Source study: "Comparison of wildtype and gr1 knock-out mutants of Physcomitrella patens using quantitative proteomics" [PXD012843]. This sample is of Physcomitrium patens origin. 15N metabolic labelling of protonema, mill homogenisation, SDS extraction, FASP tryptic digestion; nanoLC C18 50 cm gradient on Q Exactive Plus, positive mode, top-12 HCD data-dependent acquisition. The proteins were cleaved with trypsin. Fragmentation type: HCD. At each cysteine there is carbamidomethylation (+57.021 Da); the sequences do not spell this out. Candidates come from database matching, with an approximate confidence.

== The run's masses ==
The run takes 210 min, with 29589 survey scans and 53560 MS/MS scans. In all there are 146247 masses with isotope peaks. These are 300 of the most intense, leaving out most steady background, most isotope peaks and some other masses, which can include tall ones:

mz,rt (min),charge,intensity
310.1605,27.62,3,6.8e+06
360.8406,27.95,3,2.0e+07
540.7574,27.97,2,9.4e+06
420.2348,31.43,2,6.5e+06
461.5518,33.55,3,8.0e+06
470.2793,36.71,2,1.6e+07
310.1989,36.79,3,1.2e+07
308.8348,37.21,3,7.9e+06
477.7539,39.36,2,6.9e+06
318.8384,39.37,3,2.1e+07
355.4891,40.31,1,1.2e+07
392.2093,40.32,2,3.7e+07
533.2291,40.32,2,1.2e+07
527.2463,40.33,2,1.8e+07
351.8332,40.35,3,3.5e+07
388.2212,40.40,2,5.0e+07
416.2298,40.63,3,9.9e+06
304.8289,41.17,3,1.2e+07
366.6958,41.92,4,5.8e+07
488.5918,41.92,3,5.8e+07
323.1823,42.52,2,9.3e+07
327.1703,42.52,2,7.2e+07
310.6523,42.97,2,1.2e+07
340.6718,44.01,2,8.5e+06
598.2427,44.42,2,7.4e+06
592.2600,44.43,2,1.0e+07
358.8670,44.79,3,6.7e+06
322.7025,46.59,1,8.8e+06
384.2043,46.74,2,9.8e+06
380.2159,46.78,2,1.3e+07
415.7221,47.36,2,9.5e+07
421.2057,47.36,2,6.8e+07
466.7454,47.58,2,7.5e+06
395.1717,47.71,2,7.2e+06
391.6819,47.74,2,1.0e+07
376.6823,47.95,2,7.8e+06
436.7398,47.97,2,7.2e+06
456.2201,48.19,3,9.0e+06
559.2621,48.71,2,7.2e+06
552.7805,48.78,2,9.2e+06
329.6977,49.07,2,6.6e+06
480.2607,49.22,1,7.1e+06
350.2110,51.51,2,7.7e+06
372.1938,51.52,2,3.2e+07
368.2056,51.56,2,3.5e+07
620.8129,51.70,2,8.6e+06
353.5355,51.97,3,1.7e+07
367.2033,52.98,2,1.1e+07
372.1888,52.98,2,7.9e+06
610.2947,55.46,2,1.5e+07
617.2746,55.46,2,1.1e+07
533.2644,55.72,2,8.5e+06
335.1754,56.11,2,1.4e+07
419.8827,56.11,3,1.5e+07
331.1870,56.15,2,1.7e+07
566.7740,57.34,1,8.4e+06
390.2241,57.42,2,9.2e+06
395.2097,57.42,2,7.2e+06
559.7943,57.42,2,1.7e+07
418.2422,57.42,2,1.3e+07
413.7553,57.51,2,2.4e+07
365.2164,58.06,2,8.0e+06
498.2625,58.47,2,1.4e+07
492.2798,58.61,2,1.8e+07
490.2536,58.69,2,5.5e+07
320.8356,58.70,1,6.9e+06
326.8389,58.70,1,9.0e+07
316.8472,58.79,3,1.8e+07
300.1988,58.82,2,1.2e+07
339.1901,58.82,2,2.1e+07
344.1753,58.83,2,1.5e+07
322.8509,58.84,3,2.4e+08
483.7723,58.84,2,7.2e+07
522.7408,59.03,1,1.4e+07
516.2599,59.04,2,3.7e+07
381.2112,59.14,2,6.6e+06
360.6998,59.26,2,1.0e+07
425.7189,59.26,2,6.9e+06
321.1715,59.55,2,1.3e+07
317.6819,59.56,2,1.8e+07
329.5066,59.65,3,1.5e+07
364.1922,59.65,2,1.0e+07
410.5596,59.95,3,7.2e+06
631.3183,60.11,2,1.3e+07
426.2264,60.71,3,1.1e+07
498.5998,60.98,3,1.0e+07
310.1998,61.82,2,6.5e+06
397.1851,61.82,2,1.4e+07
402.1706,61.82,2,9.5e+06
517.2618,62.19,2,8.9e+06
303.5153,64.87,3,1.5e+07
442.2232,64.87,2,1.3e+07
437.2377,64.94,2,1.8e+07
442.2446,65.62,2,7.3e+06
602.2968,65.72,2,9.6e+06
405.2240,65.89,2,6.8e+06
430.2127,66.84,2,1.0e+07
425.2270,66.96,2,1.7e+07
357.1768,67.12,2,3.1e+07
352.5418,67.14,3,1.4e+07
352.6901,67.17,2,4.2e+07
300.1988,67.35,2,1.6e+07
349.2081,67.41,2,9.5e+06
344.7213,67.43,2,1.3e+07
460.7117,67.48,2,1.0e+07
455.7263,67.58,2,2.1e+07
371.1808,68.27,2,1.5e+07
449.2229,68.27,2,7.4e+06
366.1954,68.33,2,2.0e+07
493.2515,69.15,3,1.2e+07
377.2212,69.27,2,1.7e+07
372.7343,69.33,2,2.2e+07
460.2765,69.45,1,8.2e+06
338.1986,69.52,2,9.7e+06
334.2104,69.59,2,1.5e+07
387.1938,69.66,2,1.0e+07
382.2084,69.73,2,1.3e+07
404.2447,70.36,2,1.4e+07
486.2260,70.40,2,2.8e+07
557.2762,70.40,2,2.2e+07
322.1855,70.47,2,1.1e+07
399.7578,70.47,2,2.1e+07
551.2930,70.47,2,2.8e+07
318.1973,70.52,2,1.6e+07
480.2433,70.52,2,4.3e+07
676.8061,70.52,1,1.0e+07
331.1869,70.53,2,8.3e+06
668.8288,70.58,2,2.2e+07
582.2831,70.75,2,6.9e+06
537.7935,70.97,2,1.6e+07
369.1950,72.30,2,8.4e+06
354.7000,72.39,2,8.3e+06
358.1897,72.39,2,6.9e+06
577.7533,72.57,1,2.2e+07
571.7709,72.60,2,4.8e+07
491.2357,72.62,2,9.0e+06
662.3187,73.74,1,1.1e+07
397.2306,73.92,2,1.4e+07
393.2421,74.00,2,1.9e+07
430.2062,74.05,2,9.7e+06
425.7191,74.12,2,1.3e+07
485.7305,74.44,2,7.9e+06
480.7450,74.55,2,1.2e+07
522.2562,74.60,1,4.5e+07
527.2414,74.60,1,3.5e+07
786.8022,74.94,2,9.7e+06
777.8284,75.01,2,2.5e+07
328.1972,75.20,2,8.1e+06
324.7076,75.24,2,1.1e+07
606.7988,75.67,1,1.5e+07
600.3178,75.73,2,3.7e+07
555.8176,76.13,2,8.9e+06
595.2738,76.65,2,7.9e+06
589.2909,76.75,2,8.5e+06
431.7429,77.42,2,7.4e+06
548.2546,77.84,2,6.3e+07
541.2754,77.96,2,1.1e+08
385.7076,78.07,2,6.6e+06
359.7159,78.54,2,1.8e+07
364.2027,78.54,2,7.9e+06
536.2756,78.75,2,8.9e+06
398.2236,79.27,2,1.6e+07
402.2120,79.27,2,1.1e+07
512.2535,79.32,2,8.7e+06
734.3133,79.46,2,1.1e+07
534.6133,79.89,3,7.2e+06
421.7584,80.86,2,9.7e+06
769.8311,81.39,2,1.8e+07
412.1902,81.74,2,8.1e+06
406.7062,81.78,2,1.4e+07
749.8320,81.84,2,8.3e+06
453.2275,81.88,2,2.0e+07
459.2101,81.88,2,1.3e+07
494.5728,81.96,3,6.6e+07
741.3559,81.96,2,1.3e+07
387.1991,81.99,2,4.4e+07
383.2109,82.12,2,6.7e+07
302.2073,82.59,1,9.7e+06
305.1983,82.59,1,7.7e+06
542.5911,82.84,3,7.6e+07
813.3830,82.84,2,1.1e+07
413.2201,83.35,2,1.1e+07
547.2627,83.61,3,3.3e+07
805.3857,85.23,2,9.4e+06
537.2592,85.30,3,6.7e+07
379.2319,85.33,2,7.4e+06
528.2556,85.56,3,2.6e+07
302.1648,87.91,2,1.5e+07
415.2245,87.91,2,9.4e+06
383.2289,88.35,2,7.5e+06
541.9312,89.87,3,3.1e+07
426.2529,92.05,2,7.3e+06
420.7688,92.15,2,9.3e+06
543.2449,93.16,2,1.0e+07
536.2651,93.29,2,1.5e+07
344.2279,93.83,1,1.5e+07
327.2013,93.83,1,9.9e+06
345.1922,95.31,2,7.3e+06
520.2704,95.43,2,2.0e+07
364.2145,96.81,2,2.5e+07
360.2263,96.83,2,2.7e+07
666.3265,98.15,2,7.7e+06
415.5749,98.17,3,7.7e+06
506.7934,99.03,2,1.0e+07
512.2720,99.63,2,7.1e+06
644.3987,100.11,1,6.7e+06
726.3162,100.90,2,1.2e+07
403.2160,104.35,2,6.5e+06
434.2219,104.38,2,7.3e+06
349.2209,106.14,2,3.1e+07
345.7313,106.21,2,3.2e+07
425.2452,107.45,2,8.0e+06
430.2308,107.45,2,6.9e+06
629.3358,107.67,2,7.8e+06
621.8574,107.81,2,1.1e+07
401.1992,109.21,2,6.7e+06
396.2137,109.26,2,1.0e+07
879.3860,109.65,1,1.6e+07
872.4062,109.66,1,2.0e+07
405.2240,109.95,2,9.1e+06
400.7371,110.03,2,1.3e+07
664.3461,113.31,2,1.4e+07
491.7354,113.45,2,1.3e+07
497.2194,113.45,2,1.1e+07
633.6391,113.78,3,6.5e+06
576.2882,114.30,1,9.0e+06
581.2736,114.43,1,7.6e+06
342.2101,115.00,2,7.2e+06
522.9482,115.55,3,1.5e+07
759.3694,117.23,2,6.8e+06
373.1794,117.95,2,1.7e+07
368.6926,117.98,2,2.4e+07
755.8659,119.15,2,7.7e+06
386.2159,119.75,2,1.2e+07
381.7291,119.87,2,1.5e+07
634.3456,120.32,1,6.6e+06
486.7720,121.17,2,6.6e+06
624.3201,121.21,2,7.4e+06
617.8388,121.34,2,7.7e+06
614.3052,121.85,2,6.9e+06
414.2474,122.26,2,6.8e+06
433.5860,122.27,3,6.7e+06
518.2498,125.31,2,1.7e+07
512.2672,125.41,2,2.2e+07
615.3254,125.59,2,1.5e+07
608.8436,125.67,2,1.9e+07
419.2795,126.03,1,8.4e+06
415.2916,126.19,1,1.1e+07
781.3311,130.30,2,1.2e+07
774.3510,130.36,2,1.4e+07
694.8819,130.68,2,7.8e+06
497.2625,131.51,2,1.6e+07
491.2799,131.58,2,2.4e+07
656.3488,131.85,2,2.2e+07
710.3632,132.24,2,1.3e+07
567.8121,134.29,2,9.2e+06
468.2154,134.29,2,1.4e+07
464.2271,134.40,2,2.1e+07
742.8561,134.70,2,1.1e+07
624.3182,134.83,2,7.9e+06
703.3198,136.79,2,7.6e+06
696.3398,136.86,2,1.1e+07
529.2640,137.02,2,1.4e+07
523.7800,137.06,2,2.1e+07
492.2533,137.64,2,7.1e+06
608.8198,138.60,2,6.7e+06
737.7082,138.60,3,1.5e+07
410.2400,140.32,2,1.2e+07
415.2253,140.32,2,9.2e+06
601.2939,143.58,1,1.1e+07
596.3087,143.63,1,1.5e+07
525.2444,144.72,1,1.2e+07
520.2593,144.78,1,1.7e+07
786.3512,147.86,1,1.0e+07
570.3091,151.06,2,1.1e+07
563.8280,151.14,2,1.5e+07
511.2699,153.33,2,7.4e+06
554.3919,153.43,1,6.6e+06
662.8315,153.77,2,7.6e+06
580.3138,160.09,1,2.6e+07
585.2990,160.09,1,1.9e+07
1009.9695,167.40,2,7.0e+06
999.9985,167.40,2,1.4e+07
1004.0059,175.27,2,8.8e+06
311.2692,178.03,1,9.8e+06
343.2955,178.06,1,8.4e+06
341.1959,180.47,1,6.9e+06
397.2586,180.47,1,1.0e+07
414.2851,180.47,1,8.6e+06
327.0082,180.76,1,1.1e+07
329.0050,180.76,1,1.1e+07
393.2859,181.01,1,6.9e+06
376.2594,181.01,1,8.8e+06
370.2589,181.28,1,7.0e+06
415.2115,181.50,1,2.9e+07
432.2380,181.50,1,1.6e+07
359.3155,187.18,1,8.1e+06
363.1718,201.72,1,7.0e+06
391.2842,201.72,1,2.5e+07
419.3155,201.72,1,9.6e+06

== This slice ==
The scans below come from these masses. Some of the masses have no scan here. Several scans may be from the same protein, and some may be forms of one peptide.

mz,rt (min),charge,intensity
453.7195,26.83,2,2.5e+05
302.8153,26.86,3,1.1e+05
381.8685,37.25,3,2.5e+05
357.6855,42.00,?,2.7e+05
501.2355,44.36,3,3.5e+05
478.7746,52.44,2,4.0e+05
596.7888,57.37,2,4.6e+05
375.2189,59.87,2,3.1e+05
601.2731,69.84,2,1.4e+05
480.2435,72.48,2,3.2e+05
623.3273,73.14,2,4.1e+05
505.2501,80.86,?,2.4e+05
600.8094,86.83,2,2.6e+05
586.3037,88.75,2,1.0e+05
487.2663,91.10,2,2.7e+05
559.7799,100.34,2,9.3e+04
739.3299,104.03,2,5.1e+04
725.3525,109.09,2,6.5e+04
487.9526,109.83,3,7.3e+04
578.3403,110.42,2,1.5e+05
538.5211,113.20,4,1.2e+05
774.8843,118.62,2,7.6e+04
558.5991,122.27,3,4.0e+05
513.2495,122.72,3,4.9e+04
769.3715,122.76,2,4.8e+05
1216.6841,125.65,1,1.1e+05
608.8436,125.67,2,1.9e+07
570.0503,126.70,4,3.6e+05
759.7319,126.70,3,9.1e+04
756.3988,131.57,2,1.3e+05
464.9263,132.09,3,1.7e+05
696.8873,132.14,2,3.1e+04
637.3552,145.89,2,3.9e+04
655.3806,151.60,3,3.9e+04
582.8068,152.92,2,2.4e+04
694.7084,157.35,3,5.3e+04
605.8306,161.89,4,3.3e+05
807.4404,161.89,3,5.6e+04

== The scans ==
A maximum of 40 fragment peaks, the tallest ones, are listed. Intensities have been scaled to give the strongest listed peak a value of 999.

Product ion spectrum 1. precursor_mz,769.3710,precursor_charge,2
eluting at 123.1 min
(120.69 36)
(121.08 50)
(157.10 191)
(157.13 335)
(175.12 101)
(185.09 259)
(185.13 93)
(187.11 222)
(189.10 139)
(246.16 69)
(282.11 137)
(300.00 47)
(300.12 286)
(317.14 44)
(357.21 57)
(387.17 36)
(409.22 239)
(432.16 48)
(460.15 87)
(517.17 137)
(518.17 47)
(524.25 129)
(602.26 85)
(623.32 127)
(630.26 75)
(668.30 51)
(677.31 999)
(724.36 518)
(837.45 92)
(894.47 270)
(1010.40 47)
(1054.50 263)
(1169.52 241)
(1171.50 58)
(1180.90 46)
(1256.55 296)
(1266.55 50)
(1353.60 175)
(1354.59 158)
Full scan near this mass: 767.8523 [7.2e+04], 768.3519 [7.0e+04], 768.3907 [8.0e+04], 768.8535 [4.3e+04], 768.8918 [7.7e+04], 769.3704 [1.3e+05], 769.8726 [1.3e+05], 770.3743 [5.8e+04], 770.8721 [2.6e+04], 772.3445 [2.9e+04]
Annotated peaks:
y1 175.12
y2 246.16
y3 409.22
y4 524.25
y5 623.32
y6 724.36
y7 837.45
y8 894.47
y9 1054.50
y10 1169.52
y11 1256.55
y12 1353.60
y12^2 677.31
b2 185.13
y12-H2O^2 668.30
a2 157.13
int PS-CO 157.10
int PS 185.09
int PSD-H2O 282.11
int PSD 300.12
int PSDC 460.15
int PSDCG 517.17
int PSDCGI 630.26
Interpretation: ALPSDCGITVDYAR
Estimated probability: 99%

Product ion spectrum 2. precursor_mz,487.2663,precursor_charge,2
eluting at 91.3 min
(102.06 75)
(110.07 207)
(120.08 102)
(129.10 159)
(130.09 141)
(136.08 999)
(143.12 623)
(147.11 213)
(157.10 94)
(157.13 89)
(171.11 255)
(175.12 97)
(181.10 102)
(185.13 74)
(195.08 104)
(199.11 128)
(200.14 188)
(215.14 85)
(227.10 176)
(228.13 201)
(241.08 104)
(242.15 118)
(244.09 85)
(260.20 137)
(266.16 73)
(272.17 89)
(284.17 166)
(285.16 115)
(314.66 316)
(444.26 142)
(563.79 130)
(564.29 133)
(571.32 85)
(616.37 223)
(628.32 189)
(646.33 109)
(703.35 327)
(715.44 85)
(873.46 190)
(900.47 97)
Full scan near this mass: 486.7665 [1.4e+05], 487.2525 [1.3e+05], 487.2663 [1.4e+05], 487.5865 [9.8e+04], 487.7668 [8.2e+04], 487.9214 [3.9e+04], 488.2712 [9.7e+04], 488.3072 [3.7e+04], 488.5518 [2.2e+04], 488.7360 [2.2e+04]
Annotated peaks:
y1 147.11
y2 260.20
y5 616.37
y6 715.44
y1-H2O 129.10
y1-NH3 130.09
b2-H2O 241.08
a1 102.06
Interpretation: EEVNELLK
Estimated probability: 90%

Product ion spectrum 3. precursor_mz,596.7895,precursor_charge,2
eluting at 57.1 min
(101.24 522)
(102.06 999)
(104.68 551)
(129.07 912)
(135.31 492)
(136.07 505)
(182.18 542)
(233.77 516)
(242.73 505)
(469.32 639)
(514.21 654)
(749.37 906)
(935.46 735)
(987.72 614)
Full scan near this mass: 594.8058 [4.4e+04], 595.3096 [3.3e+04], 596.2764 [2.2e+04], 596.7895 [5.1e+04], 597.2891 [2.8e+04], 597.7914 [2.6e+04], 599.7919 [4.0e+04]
Annotated peaks:
y7 749.37
y9 935.46
b2 129.07
imm E 102.06
Interpretation: AGESVDEASISK
Estimated probability: 90%

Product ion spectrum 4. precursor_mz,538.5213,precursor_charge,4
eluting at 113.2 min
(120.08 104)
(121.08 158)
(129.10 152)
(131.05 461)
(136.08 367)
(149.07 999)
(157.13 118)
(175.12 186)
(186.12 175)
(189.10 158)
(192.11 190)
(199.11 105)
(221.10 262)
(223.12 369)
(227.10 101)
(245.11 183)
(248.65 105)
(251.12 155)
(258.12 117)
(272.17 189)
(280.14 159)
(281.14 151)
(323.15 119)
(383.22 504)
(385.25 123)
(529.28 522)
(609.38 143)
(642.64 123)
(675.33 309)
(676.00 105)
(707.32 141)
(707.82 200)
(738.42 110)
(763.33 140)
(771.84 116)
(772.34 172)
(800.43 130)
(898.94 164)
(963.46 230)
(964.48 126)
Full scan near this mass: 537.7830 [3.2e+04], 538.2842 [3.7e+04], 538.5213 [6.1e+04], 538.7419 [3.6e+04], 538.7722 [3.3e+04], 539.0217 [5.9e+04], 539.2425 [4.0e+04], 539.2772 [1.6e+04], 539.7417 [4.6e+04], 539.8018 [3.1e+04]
Annotated peaks:
y1 175.12
y3 383.22
y3^2 192.11
y4^2 248.65
y5 609.38
y6 738.42
y14^2 898.94
y15^2 963.46
y15^3 642.64
b11^2 707.32
b12^2 771.84
b4-NH3^2 227.10
b12-NH3^2 763.33
imm F 120.08
imm Y 136.08
b11^2+i 707.82
b12^2+i 772.34
Interpretation: KPEDFDRYQAYELIHAR
Estimated probability: 90%

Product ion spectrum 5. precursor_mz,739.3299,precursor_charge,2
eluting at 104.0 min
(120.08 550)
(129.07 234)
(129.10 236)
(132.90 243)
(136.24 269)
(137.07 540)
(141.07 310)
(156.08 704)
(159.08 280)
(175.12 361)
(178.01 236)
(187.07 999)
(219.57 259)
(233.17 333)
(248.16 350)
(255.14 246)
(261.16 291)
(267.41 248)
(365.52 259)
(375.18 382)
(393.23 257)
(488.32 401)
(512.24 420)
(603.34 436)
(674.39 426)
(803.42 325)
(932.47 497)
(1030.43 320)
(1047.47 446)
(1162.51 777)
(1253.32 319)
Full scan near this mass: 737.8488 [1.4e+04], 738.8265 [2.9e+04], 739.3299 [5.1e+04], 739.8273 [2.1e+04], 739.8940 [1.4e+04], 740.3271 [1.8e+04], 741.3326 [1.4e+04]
Annotated peaks:
y1 175.12
y4 488.32
y5 603.34
y6 674.39
y7 803.42
y8 932.47
y10 1162.51
b2 129.07
Interpretation: GAGEDDEEADSLLR picked at isotope +1
Estimated probability: 99%

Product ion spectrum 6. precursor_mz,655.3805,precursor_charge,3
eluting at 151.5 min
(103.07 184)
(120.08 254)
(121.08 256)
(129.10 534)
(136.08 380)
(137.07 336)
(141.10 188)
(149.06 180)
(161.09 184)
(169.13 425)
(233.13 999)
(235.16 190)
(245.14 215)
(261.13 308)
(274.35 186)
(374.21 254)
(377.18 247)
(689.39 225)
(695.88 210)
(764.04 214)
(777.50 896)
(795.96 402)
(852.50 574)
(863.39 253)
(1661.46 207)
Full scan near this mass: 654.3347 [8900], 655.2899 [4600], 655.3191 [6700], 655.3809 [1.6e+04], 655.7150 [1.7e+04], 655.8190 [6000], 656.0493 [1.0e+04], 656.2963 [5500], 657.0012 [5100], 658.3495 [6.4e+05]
Annotated peaks:
y7 777.50
y14^2 795.96
y15^2 852.50
b2 261.13
b3 374.21
a2 233.13
Interpretation: M(+15.99)LITLDENLKPLPVPVR
Estimated probability: 60%
Not ruled out: something else (confidence 40%)

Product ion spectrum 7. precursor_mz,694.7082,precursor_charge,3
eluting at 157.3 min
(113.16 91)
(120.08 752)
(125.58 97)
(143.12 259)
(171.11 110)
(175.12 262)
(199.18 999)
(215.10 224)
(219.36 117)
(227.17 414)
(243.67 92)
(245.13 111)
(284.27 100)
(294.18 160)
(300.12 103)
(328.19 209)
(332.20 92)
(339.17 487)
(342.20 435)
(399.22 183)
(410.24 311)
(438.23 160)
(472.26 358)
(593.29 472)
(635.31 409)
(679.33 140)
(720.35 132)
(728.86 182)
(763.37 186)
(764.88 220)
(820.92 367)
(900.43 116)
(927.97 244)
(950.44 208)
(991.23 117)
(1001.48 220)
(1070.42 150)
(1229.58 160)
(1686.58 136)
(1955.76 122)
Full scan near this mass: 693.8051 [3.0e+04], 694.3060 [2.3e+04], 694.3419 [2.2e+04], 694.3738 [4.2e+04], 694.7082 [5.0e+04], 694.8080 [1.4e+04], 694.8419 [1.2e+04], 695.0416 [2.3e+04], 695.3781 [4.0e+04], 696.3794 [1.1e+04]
Annotated peaks:
y1 175.12
y5 635.31
y6 763.37
y7 900.43
y8 1001.48
y10 1229.58
y11^2 679.33
y12^2 728.86
y14^2 820.92
y16^2 927.97
b2 227.17
b3 342.20
y12-NH3^2 720.35
a2 199.18
int AV-CO 143.12
int AV 171.11
int DV 215.10
int IDV 328.19
int DVLA 399.22
imm F 120.08
Interpretation: LIDVLAVQDITHQPFSER picked at isotope +1
Estimated probability: 99%

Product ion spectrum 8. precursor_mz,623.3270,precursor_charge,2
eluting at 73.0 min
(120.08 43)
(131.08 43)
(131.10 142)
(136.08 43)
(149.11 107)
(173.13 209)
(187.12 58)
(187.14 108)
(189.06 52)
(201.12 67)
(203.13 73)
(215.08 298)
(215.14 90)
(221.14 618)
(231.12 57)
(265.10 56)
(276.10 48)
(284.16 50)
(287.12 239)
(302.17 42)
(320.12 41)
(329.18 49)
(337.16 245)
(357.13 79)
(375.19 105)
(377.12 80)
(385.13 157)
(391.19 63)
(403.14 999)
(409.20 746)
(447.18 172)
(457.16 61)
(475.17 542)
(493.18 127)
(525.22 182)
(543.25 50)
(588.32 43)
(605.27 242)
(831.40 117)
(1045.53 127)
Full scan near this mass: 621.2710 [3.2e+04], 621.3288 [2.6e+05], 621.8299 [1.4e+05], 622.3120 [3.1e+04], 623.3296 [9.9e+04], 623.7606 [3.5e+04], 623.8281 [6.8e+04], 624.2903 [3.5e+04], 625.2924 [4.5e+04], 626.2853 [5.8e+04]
Annotated peaks:
y5 588.32
y7 831.40
y9 1045.53
b2 201.12
b3 302.17
b3-H2O 284.16
a2 173.13
Interpretation: TVTINEEGVQR
Estimated probability: 90%

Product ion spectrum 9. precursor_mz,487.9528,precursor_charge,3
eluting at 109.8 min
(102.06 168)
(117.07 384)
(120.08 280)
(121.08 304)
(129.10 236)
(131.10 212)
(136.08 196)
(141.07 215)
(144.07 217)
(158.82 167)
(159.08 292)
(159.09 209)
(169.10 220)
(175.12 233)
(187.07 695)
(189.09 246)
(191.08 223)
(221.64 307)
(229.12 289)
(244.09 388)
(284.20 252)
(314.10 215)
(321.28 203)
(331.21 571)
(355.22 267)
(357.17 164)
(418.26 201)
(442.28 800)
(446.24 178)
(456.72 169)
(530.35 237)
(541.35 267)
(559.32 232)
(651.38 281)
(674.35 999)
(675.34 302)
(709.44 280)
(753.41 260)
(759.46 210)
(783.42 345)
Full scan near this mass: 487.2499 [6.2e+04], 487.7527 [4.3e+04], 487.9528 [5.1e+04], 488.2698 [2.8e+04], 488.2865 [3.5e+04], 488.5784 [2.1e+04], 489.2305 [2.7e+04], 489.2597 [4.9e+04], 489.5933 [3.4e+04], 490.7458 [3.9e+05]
Annotated peaks:
y1 175.12
y4 442.28
y4^2 221.64
y5 541.35
y7 709.44
y7^2 355.22
b7 753.41
b11^2 559.32
imm E 102.06
Interpretation: LGKPDELPAVPVAR
Estimated probability: 90%

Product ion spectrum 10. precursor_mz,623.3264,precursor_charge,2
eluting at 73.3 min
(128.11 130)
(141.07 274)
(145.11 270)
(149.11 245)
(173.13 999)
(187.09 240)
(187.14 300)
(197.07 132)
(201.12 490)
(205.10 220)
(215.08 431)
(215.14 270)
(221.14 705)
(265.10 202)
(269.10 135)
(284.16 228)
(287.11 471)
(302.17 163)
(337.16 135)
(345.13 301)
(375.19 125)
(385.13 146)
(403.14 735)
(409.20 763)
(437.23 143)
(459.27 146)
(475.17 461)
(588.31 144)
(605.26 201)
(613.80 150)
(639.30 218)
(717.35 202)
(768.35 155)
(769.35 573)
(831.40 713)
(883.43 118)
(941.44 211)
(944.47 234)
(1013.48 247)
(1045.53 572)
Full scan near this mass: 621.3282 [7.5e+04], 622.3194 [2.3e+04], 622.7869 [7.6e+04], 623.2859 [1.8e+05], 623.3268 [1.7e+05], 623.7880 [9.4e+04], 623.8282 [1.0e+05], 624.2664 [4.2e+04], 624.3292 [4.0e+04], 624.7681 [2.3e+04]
The same precursor as scan 8 and at about the same time. Shared peaks include that scan's b2, b3, y5, y7 and y9.
Annotated peaks:
y4 459.27
y5 588.31
y6 717.35
y7 831.40
y8 944.47
y9 1045.53
b2 201.12
b3 302.17
b3-H2O 284.16
a2 173.13
Interpretation: TVTINEEGVQR
Estimated probability: 99%

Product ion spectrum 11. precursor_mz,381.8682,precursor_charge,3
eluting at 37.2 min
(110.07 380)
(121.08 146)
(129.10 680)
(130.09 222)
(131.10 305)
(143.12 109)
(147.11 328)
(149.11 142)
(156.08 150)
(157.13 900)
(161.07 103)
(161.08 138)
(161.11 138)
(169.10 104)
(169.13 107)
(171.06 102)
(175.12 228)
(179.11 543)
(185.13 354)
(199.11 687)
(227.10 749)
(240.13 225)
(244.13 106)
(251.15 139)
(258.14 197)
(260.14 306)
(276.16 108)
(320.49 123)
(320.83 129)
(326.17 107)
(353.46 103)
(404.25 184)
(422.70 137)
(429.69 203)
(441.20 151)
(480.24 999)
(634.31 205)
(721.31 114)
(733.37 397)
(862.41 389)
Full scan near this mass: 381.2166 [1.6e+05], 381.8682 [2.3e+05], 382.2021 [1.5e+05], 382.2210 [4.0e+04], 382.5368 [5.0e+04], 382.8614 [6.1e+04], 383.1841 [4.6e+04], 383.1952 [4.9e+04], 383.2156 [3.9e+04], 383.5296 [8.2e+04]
Annotated peaks:
y1 147.11
y2 276.16
y3 404.25
y4^2 260.14
y5 634.31
y6 733.37
y7 862.41
y8^2 480.24
b2 185.13
y1-H2O 129.10
y1-NH3 130.09
y2-H2O 258.14
y7-H2O^2 422.70
a2 157.13
int AP 169.10
int PE-CO 199.11
int PE 227.10
int DK 244.13
int PEV 326.17
int PEVD 441.20
Interpretation: IAPEVDDKEK
Estimated probability: 99%

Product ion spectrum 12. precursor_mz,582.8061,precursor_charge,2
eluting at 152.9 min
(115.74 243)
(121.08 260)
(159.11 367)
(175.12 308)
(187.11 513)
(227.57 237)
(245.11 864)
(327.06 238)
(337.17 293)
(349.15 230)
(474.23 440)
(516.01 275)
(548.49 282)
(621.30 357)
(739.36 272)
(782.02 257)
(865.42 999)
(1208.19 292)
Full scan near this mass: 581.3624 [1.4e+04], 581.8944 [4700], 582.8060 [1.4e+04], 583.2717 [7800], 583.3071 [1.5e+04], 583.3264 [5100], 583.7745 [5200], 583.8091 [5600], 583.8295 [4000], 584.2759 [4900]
Annotated peaks:
y1 175.12
y4 474.23
y5 621.30
y7 865.42
b2 187.11
a2 159.11
Interpretation: SVIPFFPSDR
Estimated probability: 95%

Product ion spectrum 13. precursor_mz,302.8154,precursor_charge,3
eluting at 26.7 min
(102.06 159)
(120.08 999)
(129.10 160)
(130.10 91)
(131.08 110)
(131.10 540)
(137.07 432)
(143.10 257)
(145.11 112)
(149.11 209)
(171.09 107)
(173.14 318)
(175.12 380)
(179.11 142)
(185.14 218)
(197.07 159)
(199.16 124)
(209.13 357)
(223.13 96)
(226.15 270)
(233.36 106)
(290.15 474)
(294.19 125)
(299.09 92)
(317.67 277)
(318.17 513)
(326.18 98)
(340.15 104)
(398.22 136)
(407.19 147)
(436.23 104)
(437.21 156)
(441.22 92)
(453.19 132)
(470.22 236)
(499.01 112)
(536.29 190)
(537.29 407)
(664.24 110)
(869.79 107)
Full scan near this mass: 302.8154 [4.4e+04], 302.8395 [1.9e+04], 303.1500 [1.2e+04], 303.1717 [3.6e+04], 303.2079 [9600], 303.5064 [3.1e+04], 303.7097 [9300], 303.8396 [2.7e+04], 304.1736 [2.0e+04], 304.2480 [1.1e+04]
Annotated peaks:
y1 175.12
y2 290.15
y3 437.21
b2 226.15
b4 470.22
b2-NH3 209.13
b4-NH3 453.19
imm E 102.06
imm F 120.08
Interpretation: KPEDFDR
Estimated probability: 95%

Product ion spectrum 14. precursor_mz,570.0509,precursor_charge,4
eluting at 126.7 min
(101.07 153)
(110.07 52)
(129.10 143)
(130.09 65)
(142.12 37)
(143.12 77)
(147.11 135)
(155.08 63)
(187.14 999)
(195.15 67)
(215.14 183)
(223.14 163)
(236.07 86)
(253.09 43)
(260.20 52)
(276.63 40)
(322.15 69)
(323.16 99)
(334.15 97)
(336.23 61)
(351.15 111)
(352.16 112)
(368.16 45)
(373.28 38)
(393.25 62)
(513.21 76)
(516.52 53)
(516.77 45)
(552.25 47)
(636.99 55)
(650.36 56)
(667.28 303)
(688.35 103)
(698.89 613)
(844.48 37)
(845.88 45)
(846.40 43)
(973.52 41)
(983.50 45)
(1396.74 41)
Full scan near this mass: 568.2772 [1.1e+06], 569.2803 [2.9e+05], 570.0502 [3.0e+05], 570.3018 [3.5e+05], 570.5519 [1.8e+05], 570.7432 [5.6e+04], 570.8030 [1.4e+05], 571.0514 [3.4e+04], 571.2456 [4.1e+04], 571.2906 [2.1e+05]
Annotated peaks:
y1 147.11
y2 260.20
y3 373.28
y3^2 187.14
y7 844.48
y8 973.52
y11^2 650.36
y12^2 698.89
y16^3 636.99
y17^2 983.50
y18^3 688.35
y18^4 516.52
b2 215.14
y1-H2O 129.10
y1-NH3 130.09
int PG 155.08
int HD 253.09
int PYHD 513.21
int PGPYH 552.25
int PGPYHD 667.28
imm H 110.07
y18^4+i 516.77
Interpretation: TLPGPYHDPPTKEEVNELLK
Estimated probability: 99%

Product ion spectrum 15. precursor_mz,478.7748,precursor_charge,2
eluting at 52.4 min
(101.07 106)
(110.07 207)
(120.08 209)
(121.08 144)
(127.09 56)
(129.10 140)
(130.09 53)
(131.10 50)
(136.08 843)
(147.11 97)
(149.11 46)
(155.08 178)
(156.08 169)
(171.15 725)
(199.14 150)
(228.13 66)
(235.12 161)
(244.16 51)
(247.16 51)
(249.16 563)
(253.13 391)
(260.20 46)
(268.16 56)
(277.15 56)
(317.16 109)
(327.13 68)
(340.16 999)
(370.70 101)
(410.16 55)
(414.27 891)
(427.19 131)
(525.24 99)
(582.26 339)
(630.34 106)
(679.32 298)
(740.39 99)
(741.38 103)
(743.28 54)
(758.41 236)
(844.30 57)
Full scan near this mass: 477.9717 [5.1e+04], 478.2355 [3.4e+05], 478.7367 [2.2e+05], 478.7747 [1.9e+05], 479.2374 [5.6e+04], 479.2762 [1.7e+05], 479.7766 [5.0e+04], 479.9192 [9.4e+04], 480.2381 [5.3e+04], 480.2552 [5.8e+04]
Annotated peaks:
y1 147.11
y2 260.20
y4 414.27
y6 630.34
y7 758.41
b2 199.14
y1-H2O 129.10
y1-NH3 130.09
y7-H2O 740.39
y7-NH3 741.38
y7-H2O^2 370.70
a2 171.15
int PGL 268.16
imm Q 101.07
Interpretation: VVQTDPGLK
Estimated probability: 99%

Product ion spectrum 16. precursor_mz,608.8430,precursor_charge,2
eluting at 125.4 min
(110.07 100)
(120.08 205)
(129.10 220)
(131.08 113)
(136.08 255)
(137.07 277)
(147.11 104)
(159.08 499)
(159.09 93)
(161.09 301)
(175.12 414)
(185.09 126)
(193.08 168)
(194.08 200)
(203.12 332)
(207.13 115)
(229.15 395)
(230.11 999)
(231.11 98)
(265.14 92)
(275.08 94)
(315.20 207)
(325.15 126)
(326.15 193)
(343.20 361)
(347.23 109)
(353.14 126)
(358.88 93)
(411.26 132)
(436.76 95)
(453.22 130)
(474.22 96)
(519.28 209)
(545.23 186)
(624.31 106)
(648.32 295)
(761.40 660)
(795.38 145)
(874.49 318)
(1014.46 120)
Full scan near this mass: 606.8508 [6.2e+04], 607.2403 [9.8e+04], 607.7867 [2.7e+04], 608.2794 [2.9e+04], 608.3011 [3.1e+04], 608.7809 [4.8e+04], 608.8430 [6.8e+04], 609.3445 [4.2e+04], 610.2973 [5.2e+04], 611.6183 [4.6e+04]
Annotated peaks:
y1 147.11
y3 347.23
y5 519.28
y6 648.32
y7 761.40
y8 874.49
b2 159.08
b3 230.11
b4 343.20
y1-H2O 129.10
a2 131.08
a4 315.20
Interpretation: TGALLLEGDSIK
Estimated probability: 99%

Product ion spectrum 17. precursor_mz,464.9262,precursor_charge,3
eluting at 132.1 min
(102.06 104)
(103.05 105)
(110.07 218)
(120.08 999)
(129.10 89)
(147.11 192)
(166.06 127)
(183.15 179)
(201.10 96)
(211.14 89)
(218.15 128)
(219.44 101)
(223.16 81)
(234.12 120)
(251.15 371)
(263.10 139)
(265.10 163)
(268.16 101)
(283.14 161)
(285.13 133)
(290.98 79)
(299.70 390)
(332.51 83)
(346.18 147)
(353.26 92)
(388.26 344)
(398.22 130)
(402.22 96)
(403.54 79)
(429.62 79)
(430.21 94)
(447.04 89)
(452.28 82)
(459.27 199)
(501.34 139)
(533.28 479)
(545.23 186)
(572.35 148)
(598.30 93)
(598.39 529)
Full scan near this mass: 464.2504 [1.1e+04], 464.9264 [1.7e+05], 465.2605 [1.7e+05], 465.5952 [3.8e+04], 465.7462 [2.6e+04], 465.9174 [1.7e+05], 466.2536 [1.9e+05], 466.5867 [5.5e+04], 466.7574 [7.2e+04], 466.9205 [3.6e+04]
Annotated peaks:
y1 147.11
y2 218.15
y4 388.26
y5 501.34
y6 598.39
y6^2 299.70
b2 251.15
b6 533.28
y1-H2O 129.10
a2 223.16
int PL-CO 183.15
int PL 211.14
int FD 263.10
int PLG 268.16
int PGGA 283.14
int PGGAF 430.21
int PLGLA 452.28
int PGGAFD 545.23
imm H 110.07
imm F 120.08
Interpretation: LHPGGAFDPLGLAK
Estimated probability: 99%

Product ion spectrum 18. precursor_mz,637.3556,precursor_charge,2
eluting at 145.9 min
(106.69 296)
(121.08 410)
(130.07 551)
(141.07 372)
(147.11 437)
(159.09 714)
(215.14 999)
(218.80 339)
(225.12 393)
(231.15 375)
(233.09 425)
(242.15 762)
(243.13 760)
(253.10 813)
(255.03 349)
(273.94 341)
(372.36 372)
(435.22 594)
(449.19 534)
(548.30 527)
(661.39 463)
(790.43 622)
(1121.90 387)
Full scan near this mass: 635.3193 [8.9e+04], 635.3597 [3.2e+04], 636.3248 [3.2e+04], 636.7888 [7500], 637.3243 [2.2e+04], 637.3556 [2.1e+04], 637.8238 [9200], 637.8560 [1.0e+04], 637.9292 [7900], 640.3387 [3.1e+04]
Annotated peaks:
y1 147.11
y4 435.22
y5 548.30
y6 661.39
y7 790.43
b2 243.13
b2-H2O 225.12
a2 215.14
int LQ 242.15
Interpretation: ELLQELISNSK
Estimated probability: 99%

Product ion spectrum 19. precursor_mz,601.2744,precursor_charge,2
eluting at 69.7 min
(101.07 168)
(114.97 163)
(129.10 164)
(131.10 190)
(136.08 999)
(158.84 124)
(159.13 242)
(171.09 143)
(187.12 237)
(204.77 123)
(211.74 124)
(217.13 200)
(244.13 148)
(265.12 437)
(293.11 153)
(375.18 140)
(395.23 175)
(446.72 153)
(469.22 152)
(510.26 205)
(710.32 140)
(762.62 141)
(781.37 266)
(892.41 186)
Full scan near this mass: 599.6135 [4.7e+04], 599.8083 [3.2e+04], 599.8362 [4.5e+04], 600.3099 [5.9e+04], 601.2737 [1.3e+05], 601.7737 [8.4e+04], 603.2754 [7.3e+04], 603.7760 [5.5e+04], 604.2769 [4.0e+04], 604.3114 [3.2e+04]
Annotated peaks:
y3 395.23
y4 510.26
y6 710.32
y7 781.37
b2 293.11
y1-H2O 129.10
y8-NH3 892.41
a2 265.12
imm Q 101.07
imm Y 136.08
Interpretation: YEQAAEDFTK
Estimated probability: 99%

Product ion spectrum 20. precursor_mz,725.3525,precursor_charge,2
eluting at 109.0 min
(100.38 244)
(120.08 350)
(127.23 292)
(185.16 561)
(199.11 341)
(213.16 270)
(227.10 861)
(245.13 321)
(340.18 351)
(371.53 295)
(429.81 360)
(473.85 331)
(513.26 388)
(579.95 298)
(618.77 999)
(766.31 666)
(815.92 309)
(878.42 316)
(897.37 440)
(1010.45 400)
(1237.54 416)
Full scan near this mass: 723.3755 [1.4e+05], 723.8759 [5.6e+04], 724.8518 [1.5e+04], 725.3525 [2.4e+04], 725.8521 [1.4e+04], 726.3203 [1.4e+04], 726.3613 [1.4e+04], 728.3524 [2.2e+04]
Annotated peaks:
y7 766.31
y8 897.37
y9 1010.45
y11^2 618.77
b2 213.16
a2 185.16
Interpretation: VLPELMSNSDSEK picked at isotope +1
Estimated probability: 90%

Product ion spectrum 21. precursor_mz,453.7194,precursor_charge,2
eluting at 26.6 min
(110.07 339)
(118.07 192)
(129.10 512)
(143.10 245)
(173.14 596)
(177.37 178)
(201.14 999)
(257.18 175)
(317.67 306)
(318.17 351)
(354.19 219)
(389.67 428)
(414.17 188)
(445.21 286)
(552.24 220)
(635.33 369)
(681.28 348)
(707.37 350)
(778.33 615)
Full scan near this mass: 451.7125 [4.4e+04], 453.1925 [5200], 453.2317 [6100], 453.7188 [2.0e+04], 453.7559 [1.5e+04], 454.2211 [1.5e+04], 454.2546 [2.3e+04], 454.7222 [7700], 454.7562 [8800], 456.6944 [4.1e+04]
Annotated peaks:
y4 552.24
y5 681.28
y6 778.33
y6^2 389.67
precursor-NH3^2 445.21
Interpretation: KPEDFDR
Estimated probability: 98%

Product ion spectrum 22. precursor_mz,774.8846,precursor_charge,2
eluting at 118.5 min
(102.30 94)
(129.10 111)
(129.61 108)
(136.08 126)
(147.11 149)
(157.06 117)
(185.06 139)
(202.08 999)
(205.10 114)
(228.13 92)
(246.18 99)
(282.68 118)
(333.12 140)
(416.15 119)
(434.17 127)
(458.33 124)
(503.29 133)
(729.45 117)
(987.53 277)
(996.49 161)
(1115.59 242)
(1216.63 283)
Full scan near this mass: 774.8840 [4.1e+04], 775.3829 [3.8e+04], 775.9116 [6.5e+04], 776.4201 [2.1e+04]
Annotated peaks:
y1 147.11
y2 246.18
y4 458.33
y7 729.45
y9 987.53
y10 1115.59
y11 1216.63
b2 202.08
b3 333.12
b4 434.17
y1-H2O 129.10
b2-NH3 185.06
b4-H2O 416.15
Interpretation: SNMTQEEAEALVVK
Estimated probability: 99%

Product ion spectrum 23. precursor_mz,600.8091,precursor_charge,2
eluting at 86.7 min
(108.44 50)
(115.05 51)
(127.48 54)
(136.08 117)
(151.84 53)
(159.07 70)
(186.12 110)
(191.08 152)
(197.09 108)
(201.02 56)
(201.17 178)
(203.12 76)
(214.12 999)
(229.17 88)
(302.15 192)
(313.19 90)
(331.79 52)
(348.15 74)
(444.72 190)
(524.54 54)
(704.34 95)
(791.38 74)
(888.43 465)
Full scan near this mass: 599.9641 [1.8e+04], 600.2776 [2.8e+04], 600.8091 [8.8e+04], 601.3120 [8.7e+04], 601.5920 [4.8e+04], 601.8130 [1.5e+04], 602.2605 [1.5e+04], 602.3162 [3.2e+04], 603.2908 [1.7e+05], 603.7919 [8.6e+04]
Annotated peaks:
y6 704.34
y7 791.38
y8 888.43
y8^2 444.72
b2 214.12
b3 313.19
b2-NH3 197.09
a2 186.12
Interpretation: VNVPSN(+0.98)EELAK
Estimated probability: 75%
Not ruled out: something else (confidence 25%)

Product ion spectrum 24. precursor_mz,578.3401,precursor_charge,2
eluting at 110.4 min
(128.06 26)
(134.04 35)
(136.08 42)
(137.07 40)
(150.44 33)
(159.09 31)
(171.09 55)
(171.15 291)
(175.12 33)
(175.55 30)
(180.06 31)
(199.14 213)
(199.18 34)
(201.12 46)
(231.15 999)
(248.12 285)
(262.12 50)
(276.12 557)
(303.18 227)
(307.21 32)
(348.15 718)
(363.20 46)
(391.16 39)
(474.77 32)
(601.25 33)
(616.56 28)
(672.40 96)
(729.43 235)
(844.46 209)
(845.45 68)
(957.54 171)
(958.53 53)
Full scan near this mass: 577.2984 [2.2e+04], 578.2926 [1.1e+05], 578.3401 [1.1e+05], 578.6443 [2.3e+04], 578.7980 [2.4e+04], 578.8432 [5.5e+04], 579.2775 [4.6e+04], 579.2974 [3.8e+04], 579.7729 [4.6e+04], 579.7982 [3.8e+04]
Annotated peaks:
y1 175.12
y3 363.20
y6 672.40
y7 729.43
y8 844.46
y9 957.54
b2 199.14
a2 171.15
Interpretation: VVIDGPVITSR
Estimated probability: 99%

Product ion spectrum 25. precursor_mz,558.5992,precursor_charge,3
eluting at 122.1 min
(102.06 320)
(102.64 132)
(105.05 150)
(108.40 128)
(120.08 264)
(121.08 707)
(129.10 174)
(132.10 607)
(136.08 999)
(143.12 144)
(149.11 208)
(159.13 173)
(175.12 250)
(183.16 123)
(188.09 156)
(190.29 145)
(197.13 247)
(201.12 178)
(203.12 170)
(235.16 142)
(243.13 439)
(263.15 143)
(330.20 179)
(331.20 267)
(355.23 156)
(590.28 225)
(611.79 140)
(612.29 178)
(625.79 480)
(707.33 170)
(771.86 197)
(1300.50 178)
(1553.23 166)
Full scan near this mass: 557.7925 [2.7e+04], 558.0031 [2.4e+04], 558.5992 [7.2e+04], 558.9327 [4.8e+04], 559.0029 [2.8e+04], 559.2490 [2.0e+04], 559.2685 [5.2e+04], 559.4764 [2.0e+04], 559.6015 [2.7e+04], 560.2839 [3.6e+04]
Annotated peaks:
y1 132.10
b9^2 590.28
b10^2 625.79
b11^2 707.33
b12^2 771.86
y2-H2O 243.13
imm E 102.06
imm F 120.08
imm Y 136.08
Interpretation: KPEDFDRYQAYEL
Estimated probability: 90%

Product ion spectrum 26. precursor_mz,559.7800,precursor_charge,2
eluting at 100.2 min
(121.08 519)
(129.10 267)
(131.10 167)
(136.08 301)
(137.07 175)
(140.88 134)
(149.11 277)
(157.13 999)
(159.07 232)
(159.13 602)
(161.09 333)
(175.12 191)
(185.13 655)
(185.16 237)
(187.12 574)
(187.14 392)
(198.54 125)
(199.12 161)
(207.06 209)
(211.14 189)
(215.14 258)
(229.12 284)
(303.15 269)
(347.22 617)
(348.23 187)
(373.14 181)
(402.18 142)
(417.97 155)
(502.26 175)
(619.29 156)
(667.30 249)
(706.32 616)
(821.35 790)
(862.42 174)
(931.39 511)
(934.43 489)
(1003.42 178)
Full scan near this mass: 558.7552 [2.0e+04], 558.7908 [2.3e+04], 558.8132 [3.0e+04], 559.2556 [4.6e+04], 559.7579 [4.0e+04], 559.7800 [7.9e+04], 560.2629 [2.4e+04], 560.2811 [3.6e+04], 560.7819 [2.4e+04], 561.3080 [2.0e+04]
Annotated peaks:
y1 175.12
y5 619.29
y6 706.32
y7 821.35
y8 934.43
b2 185.13
a2 157.13
Interpretation: ALIDSPDMTR
Estimated probability: 99%

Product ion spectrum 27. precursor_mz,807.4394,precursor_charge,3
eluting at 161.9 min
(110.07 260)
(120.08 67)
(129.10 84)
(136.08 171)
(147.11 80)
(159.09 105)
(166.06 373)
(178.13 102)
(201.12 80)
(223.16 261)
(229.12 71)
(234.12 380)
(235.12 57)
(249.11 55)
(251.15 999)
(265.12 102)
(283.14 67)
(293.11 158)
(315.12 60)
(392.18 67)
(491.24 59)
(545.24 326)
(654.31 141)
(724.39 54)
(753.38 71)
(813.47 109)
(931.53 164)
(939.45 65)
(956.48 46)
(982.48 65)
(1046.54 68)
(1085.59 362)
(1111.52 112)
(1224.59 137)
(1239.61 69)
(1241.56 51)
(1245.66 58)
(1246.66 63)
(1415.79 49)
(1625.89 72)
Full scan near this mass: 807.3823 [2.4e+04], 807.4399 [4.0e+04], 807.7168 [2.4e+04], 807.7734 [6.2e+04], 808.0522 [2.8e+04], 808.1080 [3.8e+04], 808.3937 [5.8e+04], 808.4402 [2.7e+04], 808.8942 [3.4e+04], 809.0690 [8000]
Compared with scan 17, this peptide measures about 1027.54 Da heavier. The peaks in common include scan 17's b2 and y1. Shifted by that mass, divided by the ion's charge: that scan's y2 to 1245.66 (y11 here), y4 to 1415.79 (y13 here), y6^2 to 813.47 (y15^2 here).
Annotated peaks:
y1 147.11
y8 931.53
y9 1046.54
y11 1245.66
y13 1415.79
y15^2 813.47
y21^2 1085.59
b2 251.15
b13 1246.66
y1-H2O 129.10
a2 223.16
int PGGA 283.14
int PGGAFD 545.24
imm H 110.07
imm F 120.08
Interpretation: LHPGGAFDPLGLAKDPDQFALLK
Estimated probability: 90%

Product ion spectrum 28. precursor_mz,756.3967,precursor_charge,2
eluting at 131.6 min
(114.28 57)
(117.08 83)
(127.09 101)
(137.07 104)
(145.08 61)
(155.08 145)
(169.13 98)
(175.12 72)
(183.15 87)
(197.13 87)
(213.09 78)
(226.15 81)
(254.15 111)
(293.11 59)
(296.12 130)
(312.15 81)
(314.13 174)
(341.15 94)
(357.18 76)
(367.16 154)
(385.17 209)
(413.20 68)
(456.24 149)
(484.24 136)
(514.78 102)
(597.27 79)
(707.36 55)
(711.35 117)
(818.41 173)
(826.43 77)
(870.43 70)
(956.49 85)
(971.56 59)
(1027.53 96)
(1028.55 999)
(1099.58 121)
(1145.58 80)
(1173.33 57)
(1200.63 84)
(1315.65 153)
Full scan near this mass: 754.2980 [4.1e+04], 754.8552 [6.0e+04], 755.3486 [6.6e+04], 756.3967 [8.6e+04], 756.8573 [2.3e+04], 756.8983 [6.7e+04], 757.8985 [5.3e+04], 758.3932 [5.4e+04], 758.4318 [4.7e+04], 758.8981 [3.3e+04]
Annotated peaks:
y1 175.12
y7 818.41
y9 1028.55
y9^2 514.78
y10 1099.58
y11 1200.63
y12 1315.65
b2 197.13
b3 312.15
b4 413.20
b5 484.24
a2 169.13
a5 456.24
int PD 213.09
int PDT-H2O 296.12
int PDT 314.13
int PDTA 385.17
Interpretation: VPDTAPISSSPWVR
Estimated probability: 90%

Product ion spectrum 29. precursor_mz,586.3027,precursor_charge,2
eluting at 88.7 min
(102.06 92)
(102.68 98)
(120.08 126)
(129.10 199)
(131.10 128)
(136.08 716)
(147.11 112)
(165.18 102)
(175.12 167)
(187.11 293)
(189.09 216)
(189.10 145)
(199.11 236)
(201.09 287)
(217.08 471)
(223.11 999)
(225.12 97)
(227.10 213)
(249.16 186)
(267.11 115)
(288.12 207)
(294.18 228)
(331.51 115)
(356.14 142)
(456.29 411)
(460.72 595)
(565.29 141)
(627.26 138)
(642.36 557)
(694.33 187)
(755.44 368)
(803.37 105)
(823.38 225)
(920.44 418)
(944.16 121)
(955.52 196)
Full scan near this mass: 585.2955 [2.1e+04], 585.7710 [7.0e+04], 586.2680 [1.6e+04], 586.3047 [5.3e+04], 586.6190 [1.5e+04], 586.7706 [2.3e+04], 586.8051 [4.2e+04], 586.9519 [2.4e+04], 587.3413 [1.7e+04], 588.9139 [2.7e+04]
Annotated peaks:
y1 175.12
y4 456.29
y6 642.36
y7 755.44
y9 955.52
b2 217.08
b3 288.12
a2 189.09
imm E 102.06
Interpretation: SEAELGEPLAR
Estimated probability: 99%
Another precursor seems to contribute: SYPEEAAEFK (2+, m/z 585.77): y1 147.11, y2 294.18, y5 565.29, y6 694.33, y7 823.38, y8 920.44

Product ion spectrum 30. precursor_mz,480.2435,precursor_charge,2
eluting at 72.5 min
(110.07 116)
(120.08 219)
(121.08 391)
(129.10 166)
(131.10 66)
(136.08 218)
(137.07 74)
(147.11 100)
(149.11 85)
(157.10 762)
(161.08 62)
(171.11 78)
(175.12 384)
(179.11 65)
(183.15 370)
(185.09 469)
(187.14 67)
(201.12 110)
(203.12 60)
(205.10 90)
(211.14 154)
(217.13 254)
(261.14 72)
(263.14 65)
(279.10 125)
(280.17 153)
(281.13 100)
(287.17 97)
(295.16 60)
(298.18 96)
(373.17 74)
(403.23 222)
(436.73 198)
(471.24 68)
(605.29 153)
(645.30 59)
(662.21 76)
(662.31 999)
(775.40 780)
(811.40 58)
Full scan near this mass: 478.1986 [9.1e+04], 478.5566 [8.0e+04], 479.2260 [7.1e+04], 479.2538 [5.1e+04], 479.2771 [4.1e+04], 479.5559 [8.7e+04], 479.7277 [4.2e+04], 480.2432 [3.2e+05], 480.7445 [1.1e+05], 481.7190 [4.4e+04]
Annotated peaks:
y1 175.12
y3 403.23
y5 605.29
y6 662.31
y7 775.40
y8^2 436.73
b2 185.09
b3 298.18
b3-H2O 280.17
a2 157.10
precursor-H2O^2 471.24
int LG 171.11
int PL-CO 183.15
int PL 211.14
int LGSD 373.17
Interpretation: SPLGSDLDR
Estimated probability: 99%

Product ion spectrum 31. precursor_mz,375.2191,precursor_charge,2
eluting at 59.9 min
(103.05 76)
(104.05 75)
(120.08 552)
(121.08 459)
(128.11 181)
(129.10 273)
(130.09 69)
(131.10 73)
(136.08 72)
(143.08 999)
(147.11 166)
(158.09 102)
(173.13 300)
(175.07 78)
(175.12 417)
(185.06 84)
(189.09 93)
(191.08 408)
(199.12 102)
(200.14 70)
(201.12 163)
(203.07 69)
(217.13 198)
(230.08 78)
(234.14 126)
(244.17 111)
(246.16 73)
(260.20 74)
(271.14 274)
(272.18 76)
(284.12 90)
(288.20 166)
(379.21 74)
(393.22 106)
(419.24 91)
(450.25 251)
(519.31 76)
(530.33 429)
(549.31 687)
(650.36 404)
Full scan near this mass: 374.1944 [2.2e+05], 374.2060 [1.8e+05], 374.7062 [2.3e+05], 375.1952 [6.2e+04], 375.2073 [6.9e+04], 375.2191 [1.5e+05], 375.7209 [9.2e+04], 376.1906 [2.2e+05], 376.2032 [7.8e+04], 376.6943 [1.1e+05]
Annotated peaks:
y1 175.12
y2 246.16
y3 393.22
y5 549.31
y6 650.36
b2 201.12
y1-NH3 158.09
a2 173.13
imm F 120.08
Interpretation: VTGVFAR
Estimated probability: 95%

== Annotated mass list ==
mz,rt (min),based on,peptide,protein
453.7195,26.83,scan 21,KPEDFDR,"Chlorophyll a-b binding protein, chloroplastic (A0A2K1KQ91)"
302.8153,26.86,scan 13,KPEDFDR,"Chlorophyll a-b binding protein, chloroplastic (A0A2K1KQ91)"
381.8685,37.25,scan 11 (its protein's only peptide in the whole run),IAPEVDDKEK,TPX2 C-terminal domain-containing protein (A0A2K1IIK0) (rests on one peptide)
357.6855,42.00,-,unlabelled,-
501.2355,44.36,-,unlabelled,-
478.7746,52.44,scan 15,VVQTDPGLK,Elongation factor P (A0A2K1IJX0)
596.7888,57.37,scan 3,AGESVDEASISK,Elongation factor P (A0A2K1IJX0)
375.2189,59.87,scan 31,VTGVFAR,ACT domain-containing protein (A0A2K1IM05)
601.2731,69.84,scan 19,YEQAAEDFTK,Uncharacterized protein (A0A2K1L0J5)
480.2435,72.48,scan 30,SPLGSDLDR,"Chlorophyll a-b binding protein, chloroplastic (A0A2K1KQ91)"
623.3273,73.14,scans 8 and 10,TVTINEEGVQR,Proteasome subunit beta (A0A2K1J1D8)
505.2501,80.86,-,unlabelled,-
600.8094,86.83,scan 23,VNVPSN(+0.98)EELAK (uncertain),"Chlorophyll a-b binding protein, chloroplastic (A0A2K1KQ91), if the peptide is right"
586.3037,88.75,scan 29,SEAELGEPLAR,26S proteasome non-ATPase regulatory subunit 2 homolog (A0A2K1IZ44)
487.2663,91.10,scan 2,EEVNELLK,EF-hand domain-containing protein (A9SEI6)
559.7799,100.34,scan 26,ALIDSPDMTR,Large ribosomal subunit protein eL14 domain-containing protein (A0A2K1IKD0)
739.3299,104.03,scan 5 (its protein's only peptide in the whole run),GAGEDDEEADSLLR picked at isotope +1,AP-4 complex subunit epsilon (A0A7I4ACB1) (rests on one peptide)
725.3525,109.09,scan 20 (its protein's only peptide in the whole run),VLPELMSNSDSEK picked at isotope +1,PhnB-like domain-containing protein (A9T544) (rests on one peptide)
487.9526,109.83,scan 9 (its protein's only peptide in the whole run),LGKPDELPAVPVAR,Uncharacterized protein (A0A2K1KHB9) (rests on one peptide)
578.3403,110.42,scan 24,VVIDGPVITSR,DJ-1/PfpI domain-containing protein (A0A7I3ZVH9)
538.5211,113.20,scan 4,KPEDFDRYQAYELIHAR,"Chlorophyll a-b binding protein, chloroplastic (A0A2K1KQ91)"
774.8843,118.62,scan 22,SNMTQEEAEALVVK,Proteasome subunit beta (A0A2K1J1D8)
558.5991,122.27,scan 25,KPEDFDRYQAYEL,"Chlorophyll a-b binding protein, chloroplastic (A0A2K1KQ91)"
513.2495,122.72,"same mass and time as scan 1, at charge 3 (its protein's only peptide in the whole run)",ALPSDCGITVDYAR,ltp (rests on one peptide)
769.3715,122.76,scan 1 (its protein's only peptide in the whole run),ALPSDCGITVDYAR,ltp (rests on one peptide)
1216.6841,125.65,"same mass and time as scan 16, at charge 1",TGALLLEGDSIK,"Chlorophyll a-b binding protein, chloroplastic (A0A2K1KQ91)"
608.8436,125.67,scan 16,TGALLLEGDSIK,"Chlorophyll a-b binding protein, chloroplastic (A0A2K1KQ91)"
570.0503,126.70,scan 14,TLPGPYHDPPTKEEVNELLK,EF-hand domain-containing protein (A9SEI6)
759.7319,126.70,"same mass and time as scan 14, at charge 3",TLPGPYHDPPTKEEVNELLK,EF-hand domain-containing protein (A9SEI6)
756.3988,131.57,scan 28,VPDTAPISSSPWVR,ACT domain-containing protein (A0A2K1IM05)
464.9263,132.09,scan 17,LHPGGAFDPLGLAK,"Chlorophyll a-b binding protein, chloroplastic (A0A2K1KQ91)"
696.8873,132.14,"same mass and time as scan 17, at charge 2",LHPGGAFDPLGLAK,"Chlorophyll a-b binding protein, chloroplastic (A0A2K1KQ91)"
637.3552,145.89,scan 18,ELLQELISNSK,26S proteasome non-ATPase regulatory subunit 2 homolog (A0A2K1IZ44)
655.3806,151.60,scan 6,M(+15.99)LITLDENLKPLPVPVR (uncertain),"26S proteasome non-ATPase regulatory subunit 2 homolog (A0A2K1IZ44), if the peptide is right"
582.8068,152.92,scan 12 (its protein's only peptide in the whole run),SVIPFFPSDR,Uncharacterized protein (A0A2K1KVW7) (rests on one peptide)
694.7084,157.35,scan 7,LIDVLAVQDITHQPFSER picked at isotope +1,ACT domain-containing protein (A0A2K1IM05)
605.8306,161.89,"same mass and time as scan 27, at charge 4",LHPGGAFDPLGLAKDPDQFALLK,"Chlorophyll a-b binding protein, chloroplastic (A0A2K1KQ91)"
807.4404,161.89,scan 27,LHPGGAFDPLGLAKDPDQFALLK,"Chlorophyll a-b binding protein, chloroplastic (A0A2K1KQ91)"

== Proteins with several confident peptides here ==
- Scans 2 and 14: 2 peptides of EF-hand domain-containing protein (LOC112289453, A9SEI6). These scans cover residues 53-72 of its 160 residues.
- Scans 3 and 15: 2 peptides of Elongation factor P (LOC112276082, A0A2K1IJX0). These scans cover residues 110-121 and 187-195 of its 242 residues.
- Scans 4, 13, 16, 17, 21, 25, 27 and 30: 7 peptides of Chlorophyll a-b binding protein, chloroplastic (LOC112281732, A0A2K1KQ91). These scans cover residues 119-135, 166-177 and 210-241 of its 299 residues. Scan 23 may belong here too.
- Scans 7, 28 and 31: 3 peptides of ACT domain-containing protein (LOC112275206, A0A2K1IM05). These scans cover residues 66-79, 335-341 and 383-400 of its 492 residues.
- Scans 8, 10 and 22: 2 peptides of Proteasome subunit beta (LOC112294957, A0A2K1J1D8). These scans cover residues 161-174 and 192-202 of its 227 residues.
- Scans 18 and 29: 2 peptides of 26S proteasome non-ATPase regulatory subunit 2 homolog (LOC112272641, A0A2K1IZ44). These scans cover residues 322-332 and 560-570 of its 903 residues. Scan 6 may belong here too.